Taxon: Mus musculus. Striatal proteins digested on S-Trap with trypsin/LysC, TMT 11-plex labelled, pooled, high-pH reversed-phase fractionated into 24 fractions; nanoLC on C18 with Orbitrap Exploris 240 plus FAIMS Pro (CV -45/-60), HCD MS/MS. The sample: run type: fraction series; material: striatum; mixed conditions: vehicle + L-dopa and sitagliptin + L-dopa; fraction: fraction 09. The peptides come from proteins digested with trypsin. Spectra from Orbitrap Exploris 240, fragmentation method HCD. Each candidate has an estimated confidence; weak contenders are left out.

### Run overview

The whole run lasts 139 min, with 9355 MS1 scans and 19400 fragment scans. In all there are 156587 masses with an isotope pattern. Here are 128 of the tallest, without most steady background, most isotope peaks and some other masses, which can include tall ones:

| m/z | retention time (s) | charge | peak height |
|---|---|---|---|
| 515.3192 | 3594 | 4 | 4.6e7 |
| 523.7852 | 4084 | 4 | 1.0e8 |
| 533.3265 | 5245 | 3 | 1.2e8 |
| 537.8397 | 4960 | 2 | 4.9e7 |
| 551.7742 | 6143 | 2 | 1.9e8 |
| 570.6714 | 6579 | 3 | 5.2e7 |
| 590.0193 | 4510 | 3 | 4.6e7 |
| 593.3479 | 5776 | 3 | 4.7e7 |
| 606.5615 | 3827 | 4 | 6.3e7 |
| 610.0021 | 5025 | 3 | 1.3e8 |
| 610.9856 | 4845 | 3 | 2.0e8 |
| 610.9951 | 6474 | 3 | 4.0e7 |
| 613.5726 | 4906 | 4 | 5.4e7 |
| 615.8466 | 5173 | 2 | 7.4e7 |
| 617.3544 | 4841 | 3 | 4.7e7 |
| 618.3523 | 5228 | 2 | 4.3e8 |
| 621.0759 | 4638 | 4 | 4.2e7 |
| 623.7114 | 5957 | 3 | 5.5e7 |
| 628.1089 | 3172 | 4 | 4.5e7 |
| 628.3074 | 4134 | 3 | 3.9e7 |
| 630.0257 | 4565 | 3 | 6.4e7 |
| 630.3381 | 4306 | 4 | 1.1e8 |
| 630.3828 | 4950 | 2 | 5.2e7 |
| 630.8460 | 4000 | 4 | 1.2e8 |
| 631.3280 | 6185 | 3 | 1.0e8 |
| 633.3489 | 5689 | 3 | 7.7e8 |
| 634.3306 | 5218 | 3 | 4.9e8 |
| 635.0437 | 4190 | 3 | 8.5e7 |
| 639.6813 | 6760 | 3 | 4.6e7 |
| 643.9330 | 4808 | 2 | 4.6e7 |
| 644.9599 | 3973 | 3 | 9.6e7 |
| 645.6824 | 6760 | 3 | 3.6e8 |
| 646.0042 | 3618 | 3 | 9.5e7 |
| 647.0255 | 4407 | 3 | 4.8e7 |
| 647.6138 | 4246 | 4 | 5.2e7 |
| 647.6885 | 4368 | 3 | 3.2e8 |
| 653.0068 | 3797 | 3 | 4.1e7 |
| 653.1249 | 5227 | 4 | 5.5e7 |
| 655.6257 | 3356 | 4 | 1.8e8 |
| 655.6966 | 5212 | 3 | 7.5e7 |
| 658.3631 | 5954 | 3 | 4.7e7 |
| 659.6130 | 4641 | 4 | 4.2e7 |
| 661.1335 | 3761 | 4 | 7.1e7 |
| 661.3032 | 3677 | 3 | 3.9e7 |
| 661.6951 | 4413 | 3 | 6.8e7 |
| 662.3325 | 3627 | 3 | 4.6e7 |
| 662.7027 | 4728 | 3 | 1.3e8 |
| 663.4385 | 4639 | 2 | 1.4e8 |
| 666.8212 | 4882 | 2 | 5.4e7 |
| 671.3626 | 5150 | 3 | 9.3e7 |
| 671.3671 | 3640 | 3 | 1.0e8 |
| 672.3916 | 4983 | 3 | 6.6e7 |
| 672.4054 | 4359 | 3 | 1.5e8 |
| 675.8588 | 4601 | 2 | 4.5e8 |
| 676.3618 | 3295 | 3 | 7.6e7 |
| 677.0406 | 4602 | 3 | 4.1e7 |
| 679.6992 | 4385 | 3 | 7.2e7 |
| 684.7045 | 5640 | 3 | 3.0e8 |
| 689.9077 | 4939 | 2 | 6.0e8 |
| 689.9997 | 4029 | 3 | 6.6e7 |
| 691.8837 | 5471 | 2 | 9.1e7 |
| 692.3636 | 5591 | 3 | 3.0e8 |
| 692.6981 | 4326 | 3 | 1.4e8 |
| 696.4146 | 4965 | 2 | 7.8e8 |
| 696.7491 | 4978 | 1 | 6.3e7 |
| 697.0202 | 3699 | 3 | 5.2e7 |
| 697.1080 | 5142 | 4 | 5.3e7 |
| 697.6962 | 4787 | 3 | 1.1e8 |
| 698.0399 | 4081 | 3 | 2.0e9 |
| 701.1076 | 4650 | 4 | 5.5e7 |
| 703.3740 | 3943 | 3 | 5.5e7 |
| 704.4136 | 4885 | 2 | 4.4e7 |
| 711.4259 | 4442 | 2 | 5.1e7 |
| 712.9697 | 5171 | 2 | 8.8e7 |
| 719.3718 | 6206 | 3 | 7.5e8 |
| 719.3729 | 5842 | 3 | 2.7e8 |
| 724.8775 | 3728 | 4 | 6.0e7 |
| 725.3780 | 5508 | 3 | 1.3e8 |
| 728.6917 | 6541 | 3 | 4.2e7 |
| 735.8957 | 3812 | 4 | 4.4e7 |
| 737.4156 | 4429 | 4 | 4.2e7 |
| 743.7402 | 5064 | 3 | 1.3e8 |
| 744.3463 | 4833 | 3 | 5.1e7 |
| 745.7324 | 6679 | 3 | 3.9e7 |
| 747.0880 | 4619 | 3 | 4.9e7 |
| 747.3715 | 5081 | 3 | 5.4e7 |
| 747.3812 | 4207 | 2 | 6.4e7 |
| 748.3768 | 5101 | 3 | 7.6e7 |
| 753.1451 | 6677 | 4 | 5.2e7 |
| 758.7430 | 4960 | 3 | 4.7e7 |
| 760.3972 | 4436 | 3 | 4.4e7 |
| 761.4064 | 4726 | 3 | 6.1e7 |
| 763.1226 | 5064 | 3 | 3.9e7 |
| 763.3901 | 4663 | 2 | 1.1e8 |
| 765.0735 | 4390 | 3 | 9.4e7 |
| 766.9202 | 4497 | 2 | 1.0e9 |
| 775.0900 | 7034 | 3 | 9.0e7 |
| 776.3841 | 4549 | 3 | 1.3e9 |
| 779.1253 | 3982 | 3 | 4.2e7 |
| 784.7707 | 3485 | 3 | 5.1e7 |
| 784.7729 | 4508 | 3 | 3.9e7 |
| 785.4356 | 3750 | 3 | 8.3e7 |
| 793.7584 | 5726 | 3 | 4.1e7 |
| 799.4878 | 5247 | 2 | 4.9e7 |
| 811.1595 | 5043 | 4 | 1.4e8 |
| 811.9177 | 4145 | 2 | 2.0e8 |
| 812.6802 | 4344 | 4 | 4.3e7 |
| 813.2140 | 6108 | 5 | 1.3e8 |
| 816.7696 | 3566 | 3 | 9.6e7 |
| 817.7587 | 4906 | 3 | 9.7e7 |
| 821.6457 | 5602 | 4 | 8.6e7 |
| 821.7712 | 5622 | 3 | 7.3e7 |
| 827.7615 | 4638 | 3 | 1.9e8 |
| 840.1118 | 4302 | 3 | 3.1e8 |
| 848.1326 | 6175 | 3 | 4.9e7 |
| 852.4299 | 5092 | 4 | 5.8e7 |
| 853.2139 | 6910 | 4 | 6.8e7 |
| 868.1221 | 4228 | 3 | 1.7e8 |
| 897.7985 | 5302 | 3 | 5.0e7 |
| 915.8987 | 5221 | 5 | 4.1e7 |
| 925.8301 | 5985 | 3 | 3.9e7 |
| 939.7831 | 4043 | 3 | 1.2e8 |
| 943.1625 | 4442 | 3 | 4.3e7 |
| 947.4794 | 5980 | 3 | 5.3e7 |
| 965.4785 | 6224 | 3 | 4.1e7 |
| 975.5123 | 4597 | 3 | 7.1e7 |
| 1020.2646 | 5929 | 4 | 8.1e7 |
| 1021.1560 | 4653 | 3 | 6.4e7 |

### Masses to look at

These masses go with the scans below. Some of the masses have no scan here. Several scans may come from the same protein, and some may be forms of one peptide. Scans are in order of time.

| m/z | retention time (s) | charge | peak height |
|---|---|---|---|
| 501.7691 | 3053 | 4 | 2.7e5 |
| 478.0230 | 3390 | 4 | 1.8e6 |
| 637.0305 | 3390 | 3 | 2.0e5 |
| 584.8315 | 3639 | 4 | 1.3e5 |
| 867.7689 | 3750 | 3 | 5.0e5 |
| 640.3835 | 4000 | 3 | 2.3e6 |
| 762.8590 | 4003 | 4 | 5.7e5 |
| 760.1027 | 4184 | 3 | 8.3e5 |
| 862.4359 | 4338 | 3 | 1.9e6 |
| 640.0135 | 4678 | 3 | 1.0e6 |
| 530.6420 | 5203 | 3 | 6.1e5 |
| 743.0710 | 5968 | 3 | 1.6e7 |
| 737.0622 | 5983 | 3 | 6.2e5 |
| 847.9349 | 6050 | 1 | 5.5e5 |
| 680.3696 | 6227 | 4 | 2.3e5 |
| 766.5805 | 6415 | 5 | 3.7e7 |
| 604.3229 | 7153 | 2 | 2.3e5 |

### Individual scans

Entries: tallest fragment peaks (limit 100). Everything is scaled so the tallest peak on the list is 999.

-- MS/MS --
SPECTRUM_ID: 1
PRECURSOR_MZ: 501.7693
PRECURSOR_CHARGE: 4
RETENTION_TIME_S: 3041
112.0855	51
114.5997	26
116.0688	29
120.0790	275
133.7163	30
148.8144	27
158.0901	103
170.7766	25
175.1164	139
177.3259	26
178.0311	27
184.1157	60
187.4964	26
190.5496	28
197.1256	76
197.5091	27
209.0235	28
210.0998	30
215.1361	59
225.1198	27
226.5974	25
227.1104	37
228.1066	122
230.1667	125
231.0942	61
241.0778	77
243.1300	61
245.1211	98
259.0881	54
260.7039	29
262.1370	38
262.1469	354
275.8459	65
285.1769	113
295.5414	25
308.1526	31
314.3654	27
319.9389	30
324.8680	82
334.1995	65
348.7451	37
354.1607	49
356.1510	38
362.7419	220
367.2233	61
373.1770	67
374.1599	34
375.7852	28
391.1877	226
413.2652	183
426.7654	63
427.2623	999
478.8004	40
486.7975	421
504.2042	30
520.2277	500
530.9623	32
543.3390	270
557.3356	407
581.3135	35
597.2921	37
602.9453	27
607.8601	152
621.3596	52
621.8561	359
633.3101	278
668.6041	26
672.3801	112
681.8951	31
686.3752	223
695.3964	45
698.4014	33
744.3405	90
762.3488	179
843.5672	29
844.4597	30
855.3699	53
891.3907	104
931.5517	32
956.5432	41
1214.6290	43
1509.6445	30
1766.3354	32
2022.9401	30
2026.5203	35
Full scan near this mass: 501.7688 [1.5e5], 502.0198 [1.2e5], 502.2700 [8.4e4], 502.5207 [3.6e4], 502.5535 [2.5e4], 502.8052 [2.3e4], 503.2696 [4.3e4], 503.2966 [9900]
Possible peptides:
  [TMT6plex]-HK[TMT6plex]EFLEELEESR [0.99]
From: Spectrin beta chain, erythrocytic (Sptb, P15508)
Fragment annotation:
175.1164: y1
262.1469: y2
391.1877: y3
520.2277: y4
633.3101: y5
762.3488: y6
891.3907: y7
367.2233: b1
184.1157: b1(2+)
362.7419: b2(2+)
427.2623: b3(2+)
285.1769: b3(3+)
334.1995: b4(3+)
557.3356: b5(2+)
621.8561: b6(2+)
686.3752: b7(2+)
158.0901: y1-NH3
245.1211: y2-NH3
373.1770: y3-H2O
374.1599: y3-NH3
308.1526: y5-H2O(2+)
744.3405: y6-H2O
215.1361: int LE-CO
225.1198: int LE-H2O
231.0942: int EE-CO
241.0778: int EE-H2O
243.1300: int LE
259.0881: int EE
112.0855: imm R-NH3
120.0790: imm F
230.1667: tag ion

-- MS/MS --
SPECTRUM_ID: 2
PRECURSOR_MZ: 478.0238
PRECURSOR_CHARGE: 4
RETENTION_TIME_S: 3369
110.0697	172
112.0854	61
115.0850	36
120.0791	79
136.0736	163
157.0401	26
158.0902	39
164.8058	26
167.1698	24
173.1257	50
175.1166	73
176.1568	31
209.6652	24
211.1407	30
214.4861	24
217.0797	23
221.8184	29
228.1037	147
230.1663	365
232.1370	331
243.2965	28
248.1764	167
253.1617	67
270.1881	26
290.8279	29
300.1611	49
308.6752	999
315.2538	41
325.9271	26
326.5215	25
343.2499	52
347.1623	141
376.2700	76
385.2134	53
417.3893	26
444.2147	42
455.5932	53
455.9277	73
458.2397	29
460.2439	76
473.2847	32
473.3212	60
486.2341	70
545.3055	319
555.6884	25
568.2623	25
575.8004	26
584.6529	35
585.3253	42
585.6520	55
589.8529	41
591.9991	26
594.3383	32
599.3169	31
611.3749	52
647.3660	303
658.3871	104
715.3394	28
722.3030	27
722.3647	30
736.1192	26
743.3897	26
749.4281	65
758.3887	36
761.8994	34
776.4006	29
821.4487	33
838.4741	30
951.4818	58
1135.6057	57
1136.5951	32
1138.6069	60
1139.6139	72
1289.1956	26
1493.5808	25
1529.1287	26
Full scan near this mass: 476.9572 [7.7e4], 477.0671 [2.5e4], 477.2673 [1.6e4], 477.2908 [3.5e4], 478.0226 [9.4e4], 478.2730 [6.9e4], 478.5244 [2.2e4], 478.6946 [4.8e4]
Possible peptides:
  [TMT6plex]-ISDLYK[TMT6plex]DLRDGR [0.99]
From: Spectrin beta chain, erythrocytic (Sptb, P15508)
Fragment annotation:
175.1166: y1
232.1370: y2
347.1623: y3
308.6752: y5(2+)
455.5932: y9(3+)
343.2499: b1
545.3055: b3
658.3871: b4
821.4487: b5
589.8529: b6(2+)
647.3660: b7(2+)
158.0902: y1-NH3
486.2341: y4-NH3
599.3169: y5-NH3
300.1611: y5-NH3(2+)
315.2538: a1
270.1881: int LR
385.2134: int DLR
473.2847: int K[TMT6plex]D
749.4281: int DLYK[TMT6plex]
112.0854: imm R-NH3
136.0736: imm Y
230.1663: tag ion
455.9277: y9(3+) isotope

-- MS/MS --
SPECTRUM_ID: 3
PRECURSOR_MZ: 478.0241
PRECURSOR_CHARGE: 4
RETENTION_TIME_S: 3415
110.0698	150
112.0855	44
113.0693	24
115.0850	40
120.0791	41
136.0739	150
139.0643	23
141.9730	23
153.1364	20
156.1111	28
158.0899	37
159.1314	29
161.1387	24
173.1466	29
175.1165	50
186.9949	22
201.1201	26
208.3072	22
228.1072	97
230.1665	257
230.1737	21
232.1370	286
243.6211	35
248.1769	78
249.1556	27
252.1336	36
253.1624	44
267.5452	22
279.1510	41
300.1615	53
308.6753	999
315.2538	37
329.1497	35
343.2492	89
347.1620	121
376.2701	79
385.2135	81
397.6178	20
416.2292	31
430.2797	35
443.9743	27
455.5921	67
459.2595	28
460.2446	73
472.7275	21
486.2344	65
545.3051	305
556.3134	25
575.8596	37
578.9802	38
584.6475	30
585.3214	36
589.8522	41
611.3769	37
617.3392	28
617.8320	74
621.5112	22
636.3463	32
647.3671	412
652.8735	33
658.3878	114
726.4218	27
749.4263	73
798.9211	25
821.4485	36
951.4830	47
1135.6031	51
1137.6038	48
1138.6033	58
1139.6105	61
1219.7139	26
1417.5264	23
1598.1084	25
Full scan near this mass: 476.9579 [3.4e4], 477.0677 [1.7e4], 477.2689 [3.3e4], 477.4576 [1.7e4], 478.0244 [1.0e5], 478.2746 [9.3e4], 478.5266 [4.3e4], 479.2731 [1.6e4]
The same precursor as scan 2. Shared peaks include that scan's b5, b6(2+), b7(2+), y1, y2, y3, y5(2+) and y9(3+).
Possible peptides:
  [TMT6plex]-ISDLYK[TMT6plex]DLRDGR [0.99]
From: Spectrin beta chain, erythrocytic (Sptb, P15508)
Fragment annotation:
175.1165: y1
232.1370: y2
347.1620: y3
252.1336: y4(2+)
308.6753: y5(2+)
455.5921: y9(3+)
343.2492: b1
430.2797: b2
545.3051: b3
658.3878: b4
821.4485: b5
589.8522: b6(2+)
647.3671: b7(2+)
158.0899: y1-NH3
329.1497: y3-H2O
486.2344: y4-NH3
243.6211: y4-NH3(2+)
300.1615: y5-NH3(2+)
617.3392: y8-H2O(2+)
617.8320: y8-NH3(2+)
315.2538: a1
385.2135: int DLR
636.3463: int YK[TMT6plex]D
749.4263: int DLYK[TMT6plex]
112.0855: imm R-NH3
136.0739: imm Y
230.1665: tag ion

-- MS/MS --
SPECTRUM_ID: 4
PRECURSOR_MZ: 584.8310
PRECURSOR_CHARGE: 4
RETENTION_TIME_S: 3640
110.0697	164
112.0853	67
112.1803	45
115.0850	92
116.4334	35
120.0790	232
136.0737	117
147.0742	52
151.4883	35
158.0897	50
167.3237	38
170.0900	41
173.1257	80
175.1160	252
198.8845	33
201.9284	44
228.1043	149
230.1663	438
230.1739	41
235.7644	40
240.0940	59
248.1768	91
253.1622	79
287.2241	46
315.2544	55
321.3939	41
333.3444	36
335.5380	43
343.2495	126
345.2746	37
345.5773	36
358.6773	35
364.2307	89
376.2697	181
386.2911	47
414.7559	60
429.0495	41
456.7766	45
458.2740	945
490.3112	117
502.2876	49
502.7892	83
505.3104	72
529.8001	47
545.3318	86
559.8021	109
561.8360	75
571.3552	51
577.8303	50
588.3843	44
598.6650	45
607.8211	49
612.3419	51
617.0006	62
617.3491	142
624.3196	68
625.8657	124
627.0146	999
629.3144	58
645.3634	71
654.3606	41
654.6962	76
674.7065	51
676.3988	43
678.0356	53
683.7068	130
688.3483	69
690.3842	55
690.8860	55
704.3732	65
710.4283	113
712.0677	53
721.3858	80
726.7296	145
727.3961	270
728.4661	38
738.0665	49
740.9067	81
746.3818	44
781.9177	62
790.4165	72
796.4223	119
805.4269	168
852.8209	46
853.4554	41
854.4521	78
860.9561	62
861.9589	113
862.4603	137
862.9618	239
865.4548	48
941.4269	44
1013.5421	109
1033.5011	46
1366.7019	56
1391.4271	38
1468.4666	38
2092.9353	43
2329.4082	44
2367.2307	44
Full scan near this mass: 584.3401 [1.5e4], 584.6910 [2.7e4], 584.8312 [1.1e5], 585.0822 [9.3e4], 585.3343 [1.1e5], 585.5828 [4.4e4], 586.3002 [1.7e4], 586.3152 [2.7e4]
Possible peptides:
  [TMT6plex]-IDLRETEQGYK[TMT6plex]GLSIR [0.99]
From: Echinoderm microtubule-associated protein-like 6 (Eml6, Q5SQM0)
Fragment annotation:
175.1160: y1
545.3318: y5
561.8360: y8(2+)
625.8657: y9(2+)
690.3842: y10(2+)
740.9067: y11(2+)
805.4269: y12(2+)
627.0146: y14(3+)
343.2495: b1
458.2740: b2
571.3552: b3
364.2307: b4(2+)
607.8211: b8(2+)
617.0006: b12(3+)
654.6962: b13(3+)
683.7068: b14(3+)
158.0897: y1-NH3
617.3491: y9-NH3(2+)
796.4223: y12-H2O(2+)
710.4283: b4-NH3
315.2544: a1
112.0853: imm R-NH3
136.0737: imm Y
230.1663: tag ion
690.8860: y10(2+) isotope

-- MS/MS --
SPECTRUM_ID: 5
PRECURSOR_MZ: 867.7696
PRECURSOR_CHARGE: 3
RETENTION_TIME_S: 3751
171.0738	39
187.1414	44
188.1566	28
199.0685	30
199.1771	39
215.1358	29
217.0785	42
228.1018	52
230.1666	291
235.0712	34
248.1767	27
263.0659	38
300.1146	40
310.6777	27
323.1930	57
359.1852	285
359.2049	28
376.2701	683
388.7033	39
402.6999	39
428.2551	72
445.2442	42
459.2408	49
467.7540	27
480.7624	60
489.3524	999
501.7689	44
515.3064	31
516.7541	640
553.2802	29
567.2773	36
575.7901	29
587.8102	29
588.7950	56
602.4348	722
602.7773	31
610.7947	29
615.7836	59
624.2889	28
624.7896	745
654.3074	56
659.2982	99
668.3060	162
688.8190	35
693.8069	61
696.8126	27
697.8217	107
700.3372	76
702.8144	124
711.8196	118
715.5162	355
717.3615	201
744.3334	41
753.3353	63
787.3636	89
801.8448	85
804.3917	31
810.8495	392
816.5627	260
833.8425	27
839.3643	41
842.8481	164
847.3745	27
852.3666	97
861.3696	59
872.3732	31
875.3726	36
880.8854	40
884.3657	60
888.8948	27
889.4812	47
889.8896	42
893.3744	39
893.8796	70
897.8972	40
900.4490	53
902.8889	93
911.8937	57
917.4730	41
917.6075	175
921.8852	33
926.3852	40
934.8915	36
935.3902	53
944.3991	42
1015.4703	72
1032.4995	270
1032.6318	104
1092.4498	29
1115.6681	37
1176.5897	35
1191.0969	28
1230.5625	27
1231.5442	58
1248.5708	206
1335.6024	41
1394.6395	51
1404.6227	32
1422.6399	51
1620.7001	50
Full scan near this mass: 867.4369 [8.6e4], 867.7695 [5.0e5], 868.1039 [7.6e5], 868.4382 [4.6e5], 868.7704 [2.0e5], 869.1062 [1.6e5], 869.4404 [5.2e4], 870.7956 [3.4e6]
Possible peptides:
  [TMT6plex]-ERSDSLDTDSSM[Oxidation]DTTLILK[TMT6plex] [0.99]
From: Centrosomal protein of 170 kDa (Cep170, Q6A065)
Fragment annotation:
376.2701: y1
489.3524: y2
602.4348: y3
715.5162: y4
816.5627: y5
917.6075: y6
1032.6318: y7
359.2049: b1
515.3064: b2
717.3615: b4
359.1852: b4(2+)
804.3917: b5
402.6999: b5(2+)
917.4730: b6
459.2408: b6(2+)
1032.4995: b7
516.7541: b7(2+)
567.2773: b8(2+)
1248.5708: b9
624.7896: b9(2+)
1335.6024: b10
668.3060: b10(2+)
1422.6399: b11
711.8196: b11(2+)
842.8481: b13(2+)
893.3744: b14(2+)
1115.6681: y8-CH4SO
700.3372: b4-NH3
787.3636: b5-NH3
900.4490: b6-NH3
1015.4703: b7-NH3
1230.5625: b9-H2O
1231.5442: b9-NH3
615.7836: b9-H2O(2+)
659.2982: b10-H2O(2+)
1404.6227: b11-H2O
702.8144: b11-H2O(2+)
1620.7001: b13-CH4SO
833.8425: b13-H2O(2+)
884.3657: b14-H2O(2+)
934.8915: b15-H2O(2+)
935.3902: b15-NH3(2+)
889.4812: a6
1394.6395: a11
187.1414: int TL-CO
199.0685: int DT-H2O
215.1358: int TL
217.0785: int DT
235.0712: int SM[Oxidation]
263.0659: int M[Oxidation]D
230.1666: tag ion
893.8796: b14(2+) isotope

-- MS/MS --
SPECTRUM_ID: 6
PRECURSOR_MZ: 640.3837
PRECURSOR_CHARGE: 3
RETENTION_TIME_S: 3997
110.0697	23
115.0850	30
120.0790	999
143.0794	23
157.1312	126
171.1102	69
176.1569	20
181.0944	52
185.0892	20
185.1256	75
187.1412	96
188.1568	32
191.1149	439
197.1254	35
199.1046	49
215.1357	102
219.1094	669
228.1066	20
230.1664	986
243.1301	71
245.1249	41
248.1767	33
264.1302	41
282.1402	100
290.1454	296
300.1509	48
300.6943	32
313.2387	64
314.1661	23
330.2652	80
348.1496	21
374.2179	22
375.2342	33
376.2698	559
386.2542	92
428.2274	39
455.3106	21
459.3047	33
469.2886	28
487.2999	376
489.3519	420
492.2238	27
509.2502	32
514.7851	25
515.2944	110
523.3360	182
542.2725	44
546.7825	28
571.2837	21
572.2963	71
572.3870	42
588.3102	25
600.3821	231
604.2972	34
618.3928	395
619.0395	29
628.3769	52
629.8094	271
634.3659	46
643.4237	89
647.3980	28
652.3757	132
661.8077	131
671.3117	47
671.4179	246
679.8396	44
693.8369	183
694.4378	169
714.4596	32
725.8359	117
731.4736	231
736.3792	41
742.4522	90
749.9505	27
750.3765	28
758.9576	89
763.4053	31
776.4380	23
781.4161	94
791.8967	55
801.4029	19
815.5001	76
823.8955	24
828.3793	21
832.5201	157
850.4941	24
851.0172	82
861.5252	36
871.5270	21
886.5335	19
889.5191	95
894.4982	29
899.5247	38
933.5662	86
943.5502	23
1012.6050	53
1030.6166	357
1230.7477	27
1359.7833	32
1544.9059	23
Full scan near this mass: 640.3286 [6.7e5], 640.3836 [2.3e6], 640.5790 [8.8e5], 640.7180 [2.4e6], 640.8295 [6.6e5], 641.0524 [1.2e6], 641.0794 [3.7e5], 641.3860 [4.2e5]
Possible peptides:
  FAALEK[TMT6plex]PTTLELK[TMT6plex] [0.99]
From: Spectrin beta chain, erythrocytic (Sptb, P15508)
Fragment annotation:
376.2698: y1
489.3519: y2
618.3928: y3
731.4736: y4
832.5201: y5
933.5662: y6
1030.6166: y7
694.4378: y8(2+)
758.9576: y9(2+)
815.5001: y10(2+)
851.0172: y11(2+)
886.5335: y12(2+)
219.1094: b2
290.1454: b3
889.5191: b6
600.3821: y3-H2O
300.6943: y3-H2O(2+)
1012.6050: y7-H2O
749.9505: y9-H2O(2+)
191.1149: a2
861.5252: a6
115.0850: int AA-CO
143.0794: int AA
157.1312: int AL-CO
171.1102: int PT-CO
181.0944: int PT-H2O
185.1256: int AL
187.1412: int TL-CO
197.1254: int TL-H2O
199.1046: int PT
215.1357: int TL
243.1301: int LE
282.1402: int PTT-H2O
300.1509: int PTT
314.1661: int ALE
455.3106: int K[TMT6plex]P
459.3047: int EK[TMT6plex]-CO
469.2886: int EK[TMT6plex]-H2O
487.2999: int EK[TMT6plex]
542.2725: int PTTLE
671.4179: int ALEK[TMT6plex]
120.0790: imm F
230.1664: tag ion

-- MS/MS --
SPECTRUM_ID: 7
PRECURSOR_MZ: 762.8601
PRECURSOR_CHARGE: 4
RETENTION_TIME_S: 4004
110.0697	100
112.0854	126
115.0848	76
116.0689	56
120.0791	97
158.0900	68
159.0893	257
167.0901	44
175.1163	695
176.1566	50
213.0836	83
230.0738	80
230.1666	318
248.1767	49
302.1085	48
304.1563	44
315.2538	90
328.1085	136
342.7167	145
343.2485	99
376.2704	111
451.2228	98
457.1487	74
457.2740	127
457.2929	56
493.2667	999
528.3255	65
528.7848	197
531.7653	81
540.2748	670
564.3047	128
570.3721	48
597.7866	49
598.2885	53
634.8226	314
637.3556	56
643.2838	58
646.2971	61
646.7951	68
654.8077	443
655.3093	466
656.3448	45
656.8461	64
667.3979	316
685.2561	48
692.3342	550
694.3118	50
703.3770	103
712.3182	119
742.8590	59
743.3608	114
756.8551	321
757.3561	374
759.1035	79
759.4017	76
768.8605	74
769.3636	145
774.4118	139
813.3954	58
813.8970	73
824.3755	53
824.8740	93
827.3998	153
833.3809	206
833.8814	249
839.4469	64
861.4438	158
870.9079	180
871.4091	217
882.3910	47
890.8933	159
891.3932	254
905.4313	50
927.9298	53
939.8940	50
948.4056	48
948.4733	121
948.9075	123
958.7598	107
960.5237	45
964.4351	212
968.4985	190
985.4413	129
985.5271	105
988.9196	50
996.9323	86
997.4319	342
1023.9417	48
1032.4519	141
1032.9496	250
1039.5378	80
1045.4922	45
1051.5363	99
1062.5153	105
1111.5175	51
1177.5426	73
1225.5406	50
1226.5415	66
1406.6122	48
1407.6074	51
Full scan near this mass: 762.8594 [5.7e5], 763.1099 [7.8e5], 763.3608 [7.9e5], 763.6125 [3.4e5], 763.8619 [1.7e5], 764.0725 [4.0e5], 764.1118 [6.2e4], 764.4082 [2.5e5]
Possible peptides:
  [TMT6plex]-INARWDAPDDELDNDNSSARLFER [0.99]
From: Spectrin beta chain, erythrocytic (Sptb, P15508)
Fragment annotation:
175.1163: y1
304.1563: y2
451.2228: y3
564.3047: y4
540.2748: y9(2+)
597.7866: y10(2+)
654.8077: y11(2+)
712.3182: y12(2+)
768.8605: y13(2+)
833.3809: y14(2+)
890.8933: y15(2+)
948.4056: y16(2+)
996.9323: y17(2+)
1032.4519: y18(2+)
343.2485: b1
457.2929: b2
528.3255: b3
342.7167: b4(2+)
985.5271: b6
493.2667: b6(2+)
528.7848: b7(2+)
634.8226: b9(2+)
692.3342: b10(2+)
756.8551: b11(2+)
813.3954: b12(2+)
870.9079: b13(2+)
927.9298: b14(2+)
985.4413: b15(2+)
158.0900: y1-NH3
703.3770: y5-NH3
774.4118: y6-NH3
861.4438: y7-NH3
948.4733: y8-NH3
1062.5153: y9-NH3
531.7653: y9-NH3(2+)
1177.5426: y10-NH3
646.2971: y11-NH3(2+)
1406.6122: y12-NH3
824.3755: y14-H2O(2+)
824.8740: y14-NH3(2+)
939.8940: y16-NH3(2+)
1023.9417: y18-NH3(2+)
667.3979: b4-NH3
968.4985: b6-NH3
1039.5378: b7-NH3
315.2538: a1
213.0836: int PD
230.0738: int DN
302.1085: int WD
328.1085: int PDD
457.1487: int PDDE
685.2561: int PDDELD
112.0854: imm R-NH3
120.0791: imm F
159.0893: imm W
230.1666: tag ion
598.2885: y10(2+) isotope
646.7951: y11-NH3(2+) isotope
655.3093: y11(2+) isotope
757.3561: b11(2+) isotope
813.8970: b12(2+) isotope
833.8814: y14(2+) isotope
871.4091: b13(2+) isotope
891.3932: y15(2+) isotope
1032.9496: y18(2+) isotope
1407.6074: y12-NH3 isotope

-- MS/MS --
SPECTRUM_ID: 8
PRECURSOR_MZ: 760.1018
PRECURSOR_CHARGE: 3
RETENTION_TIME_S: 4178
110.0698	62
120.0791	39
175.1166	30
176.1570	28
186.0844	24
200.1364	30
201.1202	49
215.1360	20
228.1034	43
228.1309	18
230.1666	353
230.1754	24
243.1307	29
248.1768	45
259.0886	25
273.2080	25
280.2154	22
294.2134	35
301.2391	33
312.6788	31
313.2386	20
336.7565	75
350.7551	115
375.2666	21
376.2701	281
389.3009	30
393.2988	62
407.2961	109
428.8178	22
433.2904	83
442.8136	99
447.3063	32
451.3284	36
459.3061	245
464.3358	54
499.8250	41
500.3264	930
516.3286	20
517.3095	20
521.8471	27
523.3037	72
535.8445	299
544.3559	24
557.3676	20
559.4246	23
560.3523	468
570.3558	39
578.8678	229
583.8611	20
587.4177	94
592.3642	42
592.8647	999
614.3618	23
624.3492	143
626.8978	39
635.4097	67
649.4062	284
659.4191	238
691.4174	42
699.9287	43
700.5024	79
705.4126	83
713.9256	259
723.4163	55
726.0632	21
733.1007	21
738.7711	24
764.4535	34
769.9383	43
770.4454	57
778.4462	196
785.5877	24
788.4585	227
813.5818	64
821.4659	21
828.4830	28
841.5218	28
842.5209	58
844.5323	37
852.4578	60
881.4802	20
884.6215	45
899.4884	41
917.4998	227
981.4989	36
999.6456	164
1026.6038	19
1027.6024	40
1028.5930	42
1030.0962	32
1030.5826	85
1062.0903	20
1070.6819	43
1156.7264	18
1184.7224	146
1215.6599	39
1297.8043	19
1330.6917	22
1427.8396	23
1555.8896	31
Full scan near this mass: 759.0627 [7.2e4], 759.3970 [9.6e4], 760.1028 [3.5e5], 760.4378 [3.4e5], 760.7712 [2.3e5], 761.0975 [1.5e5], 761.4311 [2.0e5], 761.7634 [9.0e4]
Possible peptides:
  [TMT6plex]-K[TMT6plex]LLADANLEEVTM[Oxidation]K[TMT6plex] [0.99]
From: Protein DEK (Dek, Q7TNV0)
Fragment annotation:
376.2701: y1
523.3037: y2
624.3492: y3
312.6788: y3(2+)
723.4163: y4
852.4578: y5
981.4989: y6
587.4177: b1
294.2134: b1(2+)
700.5024: b2
350.7551: b2(2+)
813.5818: b3
407.2961: b3(2+)
884.6215: b4
442.8136: b4(2+)
999.6456: b5
500.3264: b5(2+)
1070.6819: b6
535.8445: b6(2+)
1184.7224: b7
592.8647: b7(2+)
1297.8043: b8
649.4062: b8(2+)
713.9256: b9(2+)
1555.8896: b10
778.4462: b10(2+)
459.3061: y2-CH4SO
560.3523: y3-CH4SO
659.4191: y4-CH4SO
705.4126: y4-H2O
788.4585: y5-CH4SO
917.4998: y6-CH4SO
1030.5826: y7-CH4SO
1215.6599: y9-CH4SO
1330.6917: y10-CH4SO
583.8611: b7-H2O(2+)
769.9383: b10-NH3(2+)
559.4246: a1
785.5877: a3
1156.7264: a7
738.7711: precursor-CH4SO(3+)
186.0844: int AN
200.1364: int NL-CO
201.1202: int VT
215.1360: int LE-CO
228.1309: int NL
243.1307: int LE
259.0886: int EE
230.1666: tag ion
770.4454: b10-NH3(2+) isotope

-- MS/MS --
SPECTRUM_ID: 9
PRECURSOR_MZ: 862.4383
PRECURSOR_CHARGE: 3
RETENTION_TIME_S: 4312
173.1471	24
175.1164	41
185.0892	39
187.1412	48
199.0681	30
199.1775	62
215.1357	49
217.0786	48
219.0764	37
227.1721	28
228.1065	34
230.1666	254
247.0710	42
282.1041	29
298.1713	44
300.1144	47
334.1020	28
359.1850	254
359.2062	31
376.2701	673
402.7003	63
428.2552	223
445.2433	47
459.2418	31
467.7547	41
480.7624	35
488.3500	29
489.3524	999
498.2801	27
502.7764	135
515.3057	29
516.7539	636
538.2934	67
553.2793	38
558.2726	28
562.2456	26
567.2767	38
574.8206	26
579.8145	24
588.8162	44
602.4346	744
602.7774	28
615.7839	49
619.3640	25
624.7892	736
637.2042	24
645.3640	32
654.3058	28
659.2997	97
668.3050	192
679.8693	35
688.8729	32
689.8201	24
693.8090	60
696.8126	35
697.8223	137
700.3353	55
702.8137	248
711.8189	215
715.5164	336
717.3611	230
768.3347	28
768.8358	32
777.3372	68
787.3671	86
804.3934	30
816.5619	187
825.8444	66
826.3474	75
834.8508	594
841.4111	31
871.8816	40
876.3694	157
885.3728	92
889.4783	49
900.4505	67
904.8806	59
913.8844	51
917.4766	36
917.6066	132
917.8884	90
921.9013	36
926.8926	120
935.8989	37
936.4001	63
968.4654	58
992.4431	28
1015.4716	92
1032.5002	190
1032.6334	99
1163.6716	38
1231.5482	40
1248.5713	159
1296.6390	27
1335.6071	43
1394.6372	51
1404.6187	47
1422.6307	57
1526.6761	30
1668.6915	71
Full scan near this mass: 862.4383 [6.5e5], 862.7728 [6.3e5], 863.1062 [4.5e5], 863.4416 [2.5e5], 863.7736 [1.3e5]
Compared with scan 5, this peptide measures about 15.99 Da lighter. The peaks in common include that scan's b11(2+), y1, y2, y3, y4, y5, y6 and y7. Shifted by that mass, divided by the ion's charge: scan 5's b13(2+) to 834.8508, b14(2+) to 885.3728.
Possible peptides:
  [TMT6plex]-ERSDSLDTDSSMDTTLILK[TMT6plex] [0.99]
From: Centrosomal protein of 170 kDa (Cep170, Q6A065)
Fragment annotation:
376.2701: y1
489.3524: y2
602.4346: y3
715.5164: y4
816.5619: y5
917.6066: y6
1032.6334: y7
1163.6716: y8
359.2062: b1
515.3057: b2
717.3611: b4
359.1850: b4(2+)
804.3934: b5
402.7003: b5(2+)
917.4766: b6
459.2418: b6(2+)
1032.5002: b7
516.7539: b7(2+)
567.2767: b8(2+)
1248.5713: b9
624.7892: b9(2+)
1335.6071: b10
668.3050: b10(2+)
1422.6307: b11
711.8189: b11(2+)
777.3372: b12(2+)
1668.6915: b13
834.8508: b13(2+)
885.3728: b14(2+)
935.8989: b15(2+)
992.4431: b16(2+)
498.2801: b2-NH3
700.3353: b4-NH3
787.3671: b5-NH3
900.4505: b6-NH3
1015.4716: b7-NH3
558.2726: b8-H2O(2+)
1231.5482: b9-NH3
615.7839: b9-H2O(2+)
659.2997: b10-H2O(2+)
1404.6187: b11-H2O
702.8137: b11-H2O(2+)
768.3347: b12-H2O(2+)
825.8444: b13-H2O(2+)
876.3694: b14-H2O(2+)
926.8926: b15-H2O(2+)
889.4783: a6
1394.6372: a11
187.1412: int TL-CO
199.0681: int DT-H2O
199.1775: int LI-CO
215.1357: int TL
217.0786: int DT
219.0764: int SM
227.1721: int LI
247.0710: int MD
334.1020: int SMD
230.1666: tag ion
768.8358: b12-H2O(2+) isotope
826.3474: b13-H2O(2+) isotope
936.4001: b15(2+) isotope

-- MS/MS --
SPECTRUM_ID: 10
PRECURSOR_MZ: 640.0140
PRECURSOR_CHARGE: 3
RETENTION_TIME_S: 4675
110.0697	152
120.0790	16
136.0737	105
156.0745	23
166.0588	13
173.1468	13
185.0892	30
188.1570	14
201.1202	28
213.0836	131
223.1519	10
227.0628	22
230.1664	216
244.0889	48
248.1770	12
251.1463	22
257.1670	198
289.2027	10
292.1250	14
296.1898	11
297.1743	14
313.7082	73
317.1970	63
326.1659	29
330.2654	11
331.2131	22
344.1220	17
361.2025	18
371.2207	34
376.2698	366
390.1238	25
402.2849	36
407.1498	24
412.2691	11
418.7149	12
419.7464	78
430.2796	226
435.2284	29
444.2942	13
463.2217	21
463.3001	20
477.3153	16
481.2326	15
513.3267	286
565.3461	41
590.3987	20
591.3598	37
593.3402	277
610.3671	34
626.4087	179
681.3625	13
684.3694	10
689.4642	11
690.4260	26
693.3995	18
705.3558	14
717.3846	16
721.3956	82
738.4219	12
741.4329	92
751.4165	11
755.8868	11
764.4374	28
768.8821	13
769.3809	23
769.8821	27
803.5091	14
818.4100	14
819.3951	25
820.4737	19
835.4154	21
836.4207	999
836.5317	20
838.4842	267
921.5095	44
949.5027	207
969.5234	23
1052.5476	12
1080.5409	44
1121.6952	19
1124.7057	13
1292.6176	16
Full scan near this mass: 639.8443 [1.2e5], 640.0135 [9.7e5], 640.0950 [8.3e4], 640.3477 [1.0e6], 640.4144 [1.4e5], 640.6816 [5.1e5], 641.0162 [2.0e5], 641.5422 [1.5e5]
Possible peptides:
  [TMT6plex]-SLYQDLMPDLHK[TMT6plex] [0.99]
From: GTPase-activating Rap/Ran-GAP domain-like protein 3 (Garnl3, Q3V0G7)
Fragment annotation:
376.2698: y1
513.3267: y2
257.1670: y2(2+)
626.4087: y3
313.7082: y3(2+)
741.4329: y4
371.2207: y4(2+)
838.4842: y5
419.7464: y5(2+)
969.5234: y6
317.1970: b1
430.2796: b2
593.3402: b3
721.3956: b4
836.4207: b5
949.5027: b6
1080.5409: b7
1292.6176: b9
820.4737: y5-H2O
412.2691: b2-H2O
818.4100: b5-H2O
819.3951: b5-NH3
289.2027: a1
402.2849: a2
565.3461: a3
693.3995: a4
921.5095: a6
1052.5476: a7
185.0892: int PD-CO
213.0836: int PD
223.1519: int LH-CO
244.0889: int QD
251.1463: int LH
292.1250: int YQ
326.1659: int PDL
344.1220: int MPD
407.1498: int YQD
463.2217: int PDLH
110.0697: imm H
136.0737: imm Y
230.1664: tag ion

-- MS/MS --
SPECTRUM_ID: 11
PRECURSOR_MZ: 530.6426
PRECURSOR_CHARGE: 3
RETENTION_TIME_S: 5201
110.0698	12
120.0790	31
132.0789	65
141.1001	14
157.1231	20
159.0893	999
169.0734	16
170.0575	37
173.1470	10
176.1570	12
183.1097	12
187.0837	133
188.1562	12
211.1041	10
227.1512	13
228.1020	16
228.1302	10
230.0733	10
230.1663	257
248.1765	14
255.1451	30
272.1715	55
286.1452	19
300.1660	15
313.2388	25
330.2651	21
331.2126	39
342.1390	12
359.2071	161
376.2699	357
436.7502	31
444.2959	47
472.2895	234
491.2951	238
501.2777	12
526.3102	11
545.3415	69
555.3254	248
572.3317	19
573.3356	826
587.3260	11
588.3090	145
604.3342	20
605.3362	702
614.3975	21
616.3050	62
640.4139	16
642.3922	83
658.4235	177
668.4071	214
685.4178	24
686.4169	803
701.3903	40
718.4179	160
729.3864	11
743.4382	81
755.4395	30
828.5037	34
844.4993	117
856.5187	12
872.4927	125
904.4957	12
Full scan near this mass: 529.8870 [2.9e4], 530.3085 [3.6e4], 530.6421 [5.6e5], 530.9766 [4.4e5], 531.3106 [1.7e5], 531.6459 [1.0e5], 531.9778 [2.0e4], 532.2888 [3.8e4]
Possible peptides:
  [TMT6plex]-ELTLWINDK[TMT6plex] [0.99]
From: Spectrin beta chain, erythrocytic (Sptb, P15508)
Fragment annotation:
376.2699: y1
491.2951: y2
605.3362: y3
718.4179: y4
904.4957: y5
359.2071: b1
472.2895: b2
573.3356: b3
686.4169: b4
872.4927: b5
587.3260: y3-H2O
588.3090: y3-NH3
701.3903: y4-NH3
555.3254: b3-H2O
668.4071: b4-H2O
331.2126: a1
444.2959: a2
545.3415: a3
658.4235: a4
844.4993: a5
228.1302: int IN
230.0733: int ND
272.1715: int LW-CO
300.1660: int LW
159.0893: imm W
230.1663: tag ion

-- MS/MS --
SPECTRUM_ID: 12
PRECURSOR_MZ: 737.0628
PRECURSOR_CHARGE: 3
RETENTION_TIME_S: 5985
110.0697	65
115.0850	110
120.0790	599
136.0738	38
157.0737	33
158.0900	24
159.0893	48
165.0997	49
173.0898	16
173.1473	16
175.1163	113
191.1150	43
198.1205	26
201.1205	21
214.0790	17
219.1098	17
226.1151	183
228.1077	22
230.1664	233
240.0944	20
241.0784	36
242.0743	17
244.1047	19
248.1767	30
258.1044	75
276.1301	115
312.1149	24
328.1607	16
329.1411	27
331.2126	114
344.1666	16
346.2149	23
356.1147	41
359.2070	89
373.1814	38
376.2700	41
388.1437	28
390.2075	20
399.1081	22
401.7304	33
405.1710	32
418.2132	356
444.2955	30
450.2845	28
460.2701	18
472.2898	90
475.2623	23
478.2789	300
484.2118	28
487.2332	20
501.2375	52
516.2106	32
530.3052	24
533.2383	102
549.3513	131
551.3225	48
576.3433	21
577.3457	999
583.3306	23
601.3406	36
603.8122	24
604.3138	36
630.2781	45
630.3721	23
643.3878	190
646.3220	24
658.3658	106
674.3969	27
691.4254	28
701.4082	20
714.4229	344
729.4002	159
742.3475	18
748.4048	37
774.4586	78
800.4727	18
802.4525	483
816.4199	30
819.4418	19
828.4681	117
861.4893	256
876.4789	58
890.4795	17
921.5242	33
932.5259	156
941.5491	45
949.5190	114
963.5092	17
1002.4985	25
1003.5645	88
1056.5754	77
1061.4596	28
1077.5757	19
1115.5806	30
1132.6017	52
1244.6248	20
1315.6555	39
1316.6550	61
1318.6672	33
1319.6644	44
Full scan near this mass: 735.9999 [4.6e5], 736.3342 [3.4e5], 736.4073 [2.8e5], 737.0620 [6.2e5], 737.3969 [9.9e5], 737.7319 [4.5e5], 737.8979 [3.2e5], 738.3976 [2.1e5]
Possible peptides:
  [TMT6plex]-TFVPQFQEAAFAN[Ammonia-loss]GK[TMT6plex]L [0.70]
From: BRISC and BRCA1-A complex member 2 (Babam2, Q8K3W0), if the peptide is right
Fragment annotation:
643.3878: y4
714.4229: y5
861.4893: y6
932.5259: y7
1003.5645: y8
1132.6017: y9
331.2126: b1
478.2789: b2
577.3457: b3
674.3969: b4
802.4525: b5
949.5190: b6
1077.5757: b7
1115.5806: y9-NH3
460.2701: b2-H2O
450.2845: a2
549.3513: a3
774.4586: a5
921.5242: a6
191.1150: int AF-CO
198.1205: int PQ-CO
219.1098: int AF
226.1151: int PQ
240.0944: int QE-H2O
258.1044: int QE
276.1301: int QF
329.1411: int QEA
373.1814: int PQF
405.1710: int FQE
501.2375: int PQFQ
583.3306: int AN[Ammonia-loss]GK[TMT6plex]
630.2781: int PQFQE
120.0790: imm F
230.1664: tag ion

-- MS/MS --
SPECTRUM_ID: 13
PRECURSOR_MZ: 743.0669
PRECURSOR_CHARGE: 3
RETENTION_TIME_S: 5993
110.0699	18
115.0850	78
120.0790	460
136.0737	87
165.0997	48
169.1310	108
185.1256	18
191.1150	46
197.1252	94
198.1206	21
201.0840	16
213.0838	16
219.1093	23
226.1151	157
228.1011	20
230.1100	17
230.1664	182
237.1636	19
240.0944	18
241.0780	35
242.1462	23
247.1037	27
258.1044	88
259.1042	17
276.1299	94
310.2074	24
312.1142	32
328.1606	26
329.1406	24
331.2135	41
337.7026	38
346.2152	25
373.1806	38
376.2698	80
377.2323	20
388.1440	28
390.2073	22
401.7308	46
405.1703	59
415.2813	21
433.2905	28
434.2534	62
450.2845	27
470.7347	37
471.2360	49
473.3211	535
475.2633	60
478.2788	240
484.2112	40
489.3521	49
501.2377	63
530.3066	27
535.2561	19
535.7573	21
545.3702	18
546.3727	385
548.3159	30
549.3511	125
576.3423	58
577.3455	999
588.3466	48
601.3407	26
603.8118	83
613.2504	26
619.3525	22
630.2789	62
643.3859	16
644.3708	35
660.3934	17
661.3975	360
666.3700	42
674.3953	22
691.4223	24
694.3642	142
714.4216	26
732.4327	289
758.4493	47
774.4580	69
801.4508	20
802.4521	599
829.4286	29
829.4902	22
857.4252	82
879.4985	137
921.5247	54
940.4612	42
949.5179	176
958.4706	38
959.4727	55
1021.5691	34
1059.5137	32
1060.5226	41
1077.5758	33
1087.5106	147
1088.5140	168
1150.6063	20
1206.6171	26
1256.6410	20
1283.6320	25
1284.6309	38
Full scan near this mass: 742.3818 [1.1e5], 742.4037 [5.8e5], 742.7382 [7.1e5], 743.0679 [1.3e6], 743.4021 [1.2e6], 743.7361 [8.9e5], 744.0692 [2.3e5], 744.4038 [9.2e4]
Possible peptides:
  [TMT6plex]-TFVPQFQEAAFAN[Deamidated]GK[TMT6plex]L [0.99]
From: BRISC and BRCA1-A complex member 2 (Babam2, Q8K3W0)
Fragment annotation:
489.3521: y2
546.3727: y3
661.3975: y4
732.4327: y5
879.4985: y6
1021.5691: y8
1150.6063: y9
331.2135: b1
478.2788: b2
577.3455: b3
674.3953: b4
802.4521: b5
949.5179: b6
1077.5758: b7
1206.6171: b8
643.3859: y4-H2O
644.3708: y4-NH3
450.2845: a2
549.3511: a3
774.4580: a5
921.5247: a6
169.1310: int VP-CO
191.1150: int AF-CO
197.1252: int VP
198.1206: int PQ-CO
201.0840: int EA
219.1093: int AF
226.1151: int PQ
230.1100: int QE-CO
240.0944: int QE-H2O
258.1044: int QE
276.1299: int QF
329.1406: int QEA
373.1806: int PQF
405.1703: int FQE
415.2813: int GK[TMT6plex]
501.2377: int PQFQ
530.3066: int N[Deamidated]GK[TMT6plex]
601.3407: int AN[Deamidated]GK[TMT6plex]
630.2789: int PQFQE
120.0790: imm F
230.1664: tag ion

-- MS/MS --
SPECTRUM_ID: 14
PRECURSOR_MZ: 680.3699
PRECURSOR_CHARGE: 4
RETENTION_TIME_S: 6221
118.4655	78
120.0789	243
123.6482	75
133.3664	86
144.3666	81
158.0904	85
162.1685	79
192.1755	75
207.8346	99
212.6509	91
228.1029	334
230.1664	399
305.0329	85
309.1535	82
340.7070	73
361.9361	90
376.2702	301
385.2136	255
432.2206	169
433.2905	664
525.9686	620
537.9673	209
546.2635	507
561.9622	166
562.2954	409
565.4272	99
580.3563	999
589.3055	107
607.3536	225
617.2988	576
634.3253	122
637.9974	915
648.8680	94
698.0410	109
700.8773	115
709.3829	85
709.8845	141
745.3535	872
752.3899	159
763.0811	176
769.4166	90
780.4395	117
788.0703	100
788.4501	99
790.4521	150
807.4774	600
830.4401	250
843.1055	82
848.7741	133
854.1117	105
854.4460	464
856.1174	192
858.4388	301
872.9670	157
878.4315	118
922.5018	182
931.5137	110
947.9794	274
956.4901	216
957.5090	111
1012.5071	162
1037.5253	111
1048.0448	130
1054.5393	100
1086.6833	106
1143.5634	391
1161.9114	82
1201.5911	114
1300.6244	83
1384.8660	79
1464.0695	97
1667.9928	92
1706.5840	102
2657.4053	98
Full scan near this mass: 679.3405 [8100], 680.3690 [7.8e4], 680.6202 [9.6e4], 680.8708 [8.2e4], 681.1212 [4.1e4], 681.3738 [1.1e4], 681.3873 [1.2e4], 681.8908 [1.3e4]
Possible peptides:
  [TMT6plex]-SDNAQIVADIRRDIDQVFGK[TMT6plex] [0.99]
From: DNA-binding protein SMUBP-2 (Ighmbp2, P40694)
Fragment annotation:
376.2702: y1
433.2905: y2
580.3563: y3
807.4774: y5
922.5018: y6
788.4501: y11(2+)
525.9686: y11(3+)
763.0811: y18(3+)
432.2206: b2
546.2635: b3
617.2988: b4
745.3535: b5
858.4388: b6
957.5090: b7
1143.5634: b9
561.9622: b13(3+)
956.4901: b15(2+)
637.9974: b15(3+)
790.4521: y5-NH3
872.9670: y13-NH3(2+)
947.9794: b15-NH3(2+)
589.3055: a4
830.4401: a6
385.2136: int DIR
120.0789: imm F
230.1664: tag ion

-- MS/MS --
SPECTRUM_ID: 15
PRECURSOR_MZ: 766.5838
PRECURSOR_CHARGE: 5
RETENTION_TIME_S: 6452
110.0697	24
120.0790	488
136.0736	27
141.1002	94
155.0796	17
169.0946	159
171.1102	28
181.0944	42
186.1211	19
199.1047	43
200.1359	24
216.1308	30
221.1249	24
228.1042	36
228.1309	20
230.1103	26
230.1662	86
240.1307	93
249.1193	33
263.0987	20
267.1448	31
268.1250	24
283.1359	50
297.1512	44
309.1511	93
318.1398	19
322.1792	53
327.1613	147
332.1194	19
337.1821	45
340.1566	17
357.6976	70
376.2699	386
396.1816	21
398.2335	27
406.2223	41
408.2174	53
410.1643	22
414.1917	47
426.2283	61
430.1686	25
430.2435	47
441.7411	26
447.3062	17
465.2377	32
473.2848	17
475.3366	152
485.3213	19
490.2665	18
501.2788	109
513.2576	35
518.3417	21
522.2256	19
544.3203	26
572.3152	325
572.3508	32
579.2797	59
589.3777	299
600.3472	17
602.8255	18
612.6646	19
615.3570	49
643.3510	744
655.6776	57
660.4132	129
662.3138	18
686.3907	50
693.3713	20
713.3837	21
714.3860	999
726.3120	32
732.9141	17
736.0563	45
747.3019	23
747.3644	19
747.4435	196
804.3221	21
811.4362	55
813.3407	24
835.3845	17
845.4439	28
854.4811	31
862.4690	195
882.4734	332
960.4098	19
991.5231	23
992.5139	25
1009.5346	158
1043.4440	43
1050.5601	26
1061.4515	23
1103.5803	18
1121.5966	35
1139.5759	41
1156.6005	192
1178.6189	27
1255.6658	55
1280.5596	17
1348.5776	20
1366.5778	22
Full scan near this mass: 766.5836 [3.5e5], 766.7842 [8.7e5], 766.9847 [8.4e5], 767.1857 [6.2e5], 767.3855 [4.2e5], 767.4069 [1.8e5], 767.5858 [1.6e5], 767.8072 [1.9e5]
Possible peptides:
  [TMT6plex]-AEAAAAPAPAAGPGQM[Oxidation]SFTFASPTQVFFDSANVK[TMT6plex] [0.75]
  [TMT6plex]-AEAAAAPAPAAGP[Oxidation]GQMSFTFASPTQVFFDSANVK[TMT6plex] [0.20]
The peaks do not settle the modification site.
From: ATP synthase F(1) complex subunit delta, mitochondrial (Atp5f1d, Q9D3D9)
Fragment annotation, assuming the first:
376.2699: y1
475.3366: y2
589.3777: y3
660.4132: y4
747.4435: y5
862.4690: y6
1009.5346: y7
1156.6005: y8
1255.6658: y9
430.2435: b2
501.2788: b3
572.3152: b4
643.3510: b5
714.3860: b6
811.4362: b7
882.4734: b8
1050.5601: b10
1121.5966: b11
1178.6189: b12
572.3508: y3-NH3
845.4439: y6-NH3
991.5231: y7-H2O
992.5139: y7-NH3
1139.5759: y8-NH3
1103.5803: b11-H2O
473.2848: a3
544.3203: a4
615.3570: a5
686.3907: a6
854.4811: a8
141.1002: int AP-CO
155.0796: int GP
169.0946: int AP
171.1102: int PT-CO
181.0944: int PT-H2O
199.1047: int PT
200.1359: int QV-CO
221.1249: int FT-CO
228.1309: int QV
230.1103: int TQ
240.1307: int AAP
249.1193: int FT
263.0987: int FD
283.1359: int PGQ
297.1512: int PAAG
309.1511: int PTQ-H2O
327.1613: int PTQ
337.1821: int APAP
340.1566: int GPGQ
408.2174: int PAPAA
410.1643: int FFD
414.1917: int SPTQ
426.2283: int PTQV
430.1686: int PGQM[Oxidation]
465.2377: int PAPAAG
120.0790: imm F
230.1662: tag ion

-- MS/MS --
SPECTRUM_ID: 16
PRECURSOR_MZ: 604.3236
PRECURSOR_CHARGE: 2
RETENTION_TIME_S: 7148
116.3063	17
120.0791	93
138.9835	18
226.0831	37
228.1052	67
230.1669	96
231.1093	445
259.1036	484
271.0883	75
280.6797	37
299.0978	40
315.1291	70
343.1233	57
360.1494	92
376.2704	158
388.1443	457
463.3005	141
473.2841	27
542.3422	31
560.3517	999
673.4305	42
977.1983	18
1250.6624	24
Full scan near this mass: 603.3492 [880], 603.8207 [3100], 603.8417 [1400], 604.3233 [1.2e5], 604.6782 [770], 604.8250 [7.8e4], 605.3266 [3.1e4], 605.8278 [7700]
Possible peptides: no confident match

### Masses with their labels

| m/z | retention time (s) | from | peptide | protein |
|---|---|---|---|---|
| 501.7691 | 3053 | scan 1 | [TMT6plex]-HK[TMT6plex]EFLEELEESR | Sptb |
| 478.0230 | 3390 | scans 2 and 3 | [TMT6plex]-ISDLYK[TMT6plex]DLRDGR | Sptb |
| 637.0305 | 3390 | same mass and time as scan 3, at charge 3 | [TMT6plex]-ISDLYK[TMT6plex]DLRDGR | Sptb |
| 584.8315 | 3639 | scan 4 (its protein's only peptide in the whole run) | [TMT6plex]-IDLRETEQGYK[TMT6plex]GLSIR | Eml6 (rests on one peptide) |
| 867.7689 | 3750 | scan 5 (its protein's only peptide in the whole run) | [TMT6plex]-ERSDSLDTDSSM[Oxidation]DTTLILK[TMT6plex] | Cep170 (rests on one peptide) |
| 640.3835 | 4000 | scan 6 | FAALEK[TMT6plex]PTTLELK[TMT6plex] | Sptb |
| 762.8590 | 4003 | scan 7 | [TMT6plex]-INARWDAPDDELDNDNSSARLFER | Sptb |
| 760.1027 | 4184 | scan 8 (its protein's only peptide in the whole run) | [TMT6plex]-K[TMT6plex]LLADANLEEVTM[Oxidation]K[TMT6plex] | Dek (rests on one peptide) |
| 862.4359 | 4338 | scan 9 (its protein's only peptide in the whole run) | [TMT6plex]-ERSDSLDTDSSMDTTLILK[TMT6plex] | Cep170 (rests on one peptide) |
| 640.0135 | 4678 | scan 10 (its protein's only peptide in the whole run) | [TMT6plex]-SLYQDLMPDLHK[TMT6plex] | Garnl3 (rests on one peptide) |
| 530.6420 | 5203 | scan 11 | [TMT6plex]-ELTLWINDK[TMT6plex] | Sptb |
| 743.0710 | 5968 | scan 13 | [TMT6plex]-TFVPQFQEAAFAN[Deamidated]GK[TMT6plex]L | Babam2 |
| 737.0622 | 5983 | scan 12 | [TMT6plex]-TFVPQFQEAAFAN[Ammonia-loss]GK[TMT6plex]L (uncertain) | Babam2, if the peptide is right |
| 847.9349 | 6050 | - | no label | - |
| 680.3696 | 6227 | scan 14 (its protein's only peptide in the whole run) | [TMT6plex]-SDNAQIVADIRRDIDQVFGK[TMT6plex] | Ighmbp2 (rests on one peptide) |
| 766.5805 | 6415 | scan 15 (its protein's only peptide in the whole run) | [TMT6plex]-AEAAAAPAPAAGPGQM[Oxidation]SFTFASPTQVFFDSANVK[TMT6plex] (site uncertain) | Atp5f1d (rests on one peptide) |
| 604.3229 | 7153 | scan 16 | no label | - |

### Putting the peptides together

- Scans 1, 2, 3, 6, 7 and 11: 5 peptides of Spectrin beta chain, erythrocytic (Sptb, P15508). These scans cover residues 19-42, 75-86, 777-788, 1277-1285 and 2056-2068 of its 2128 residues.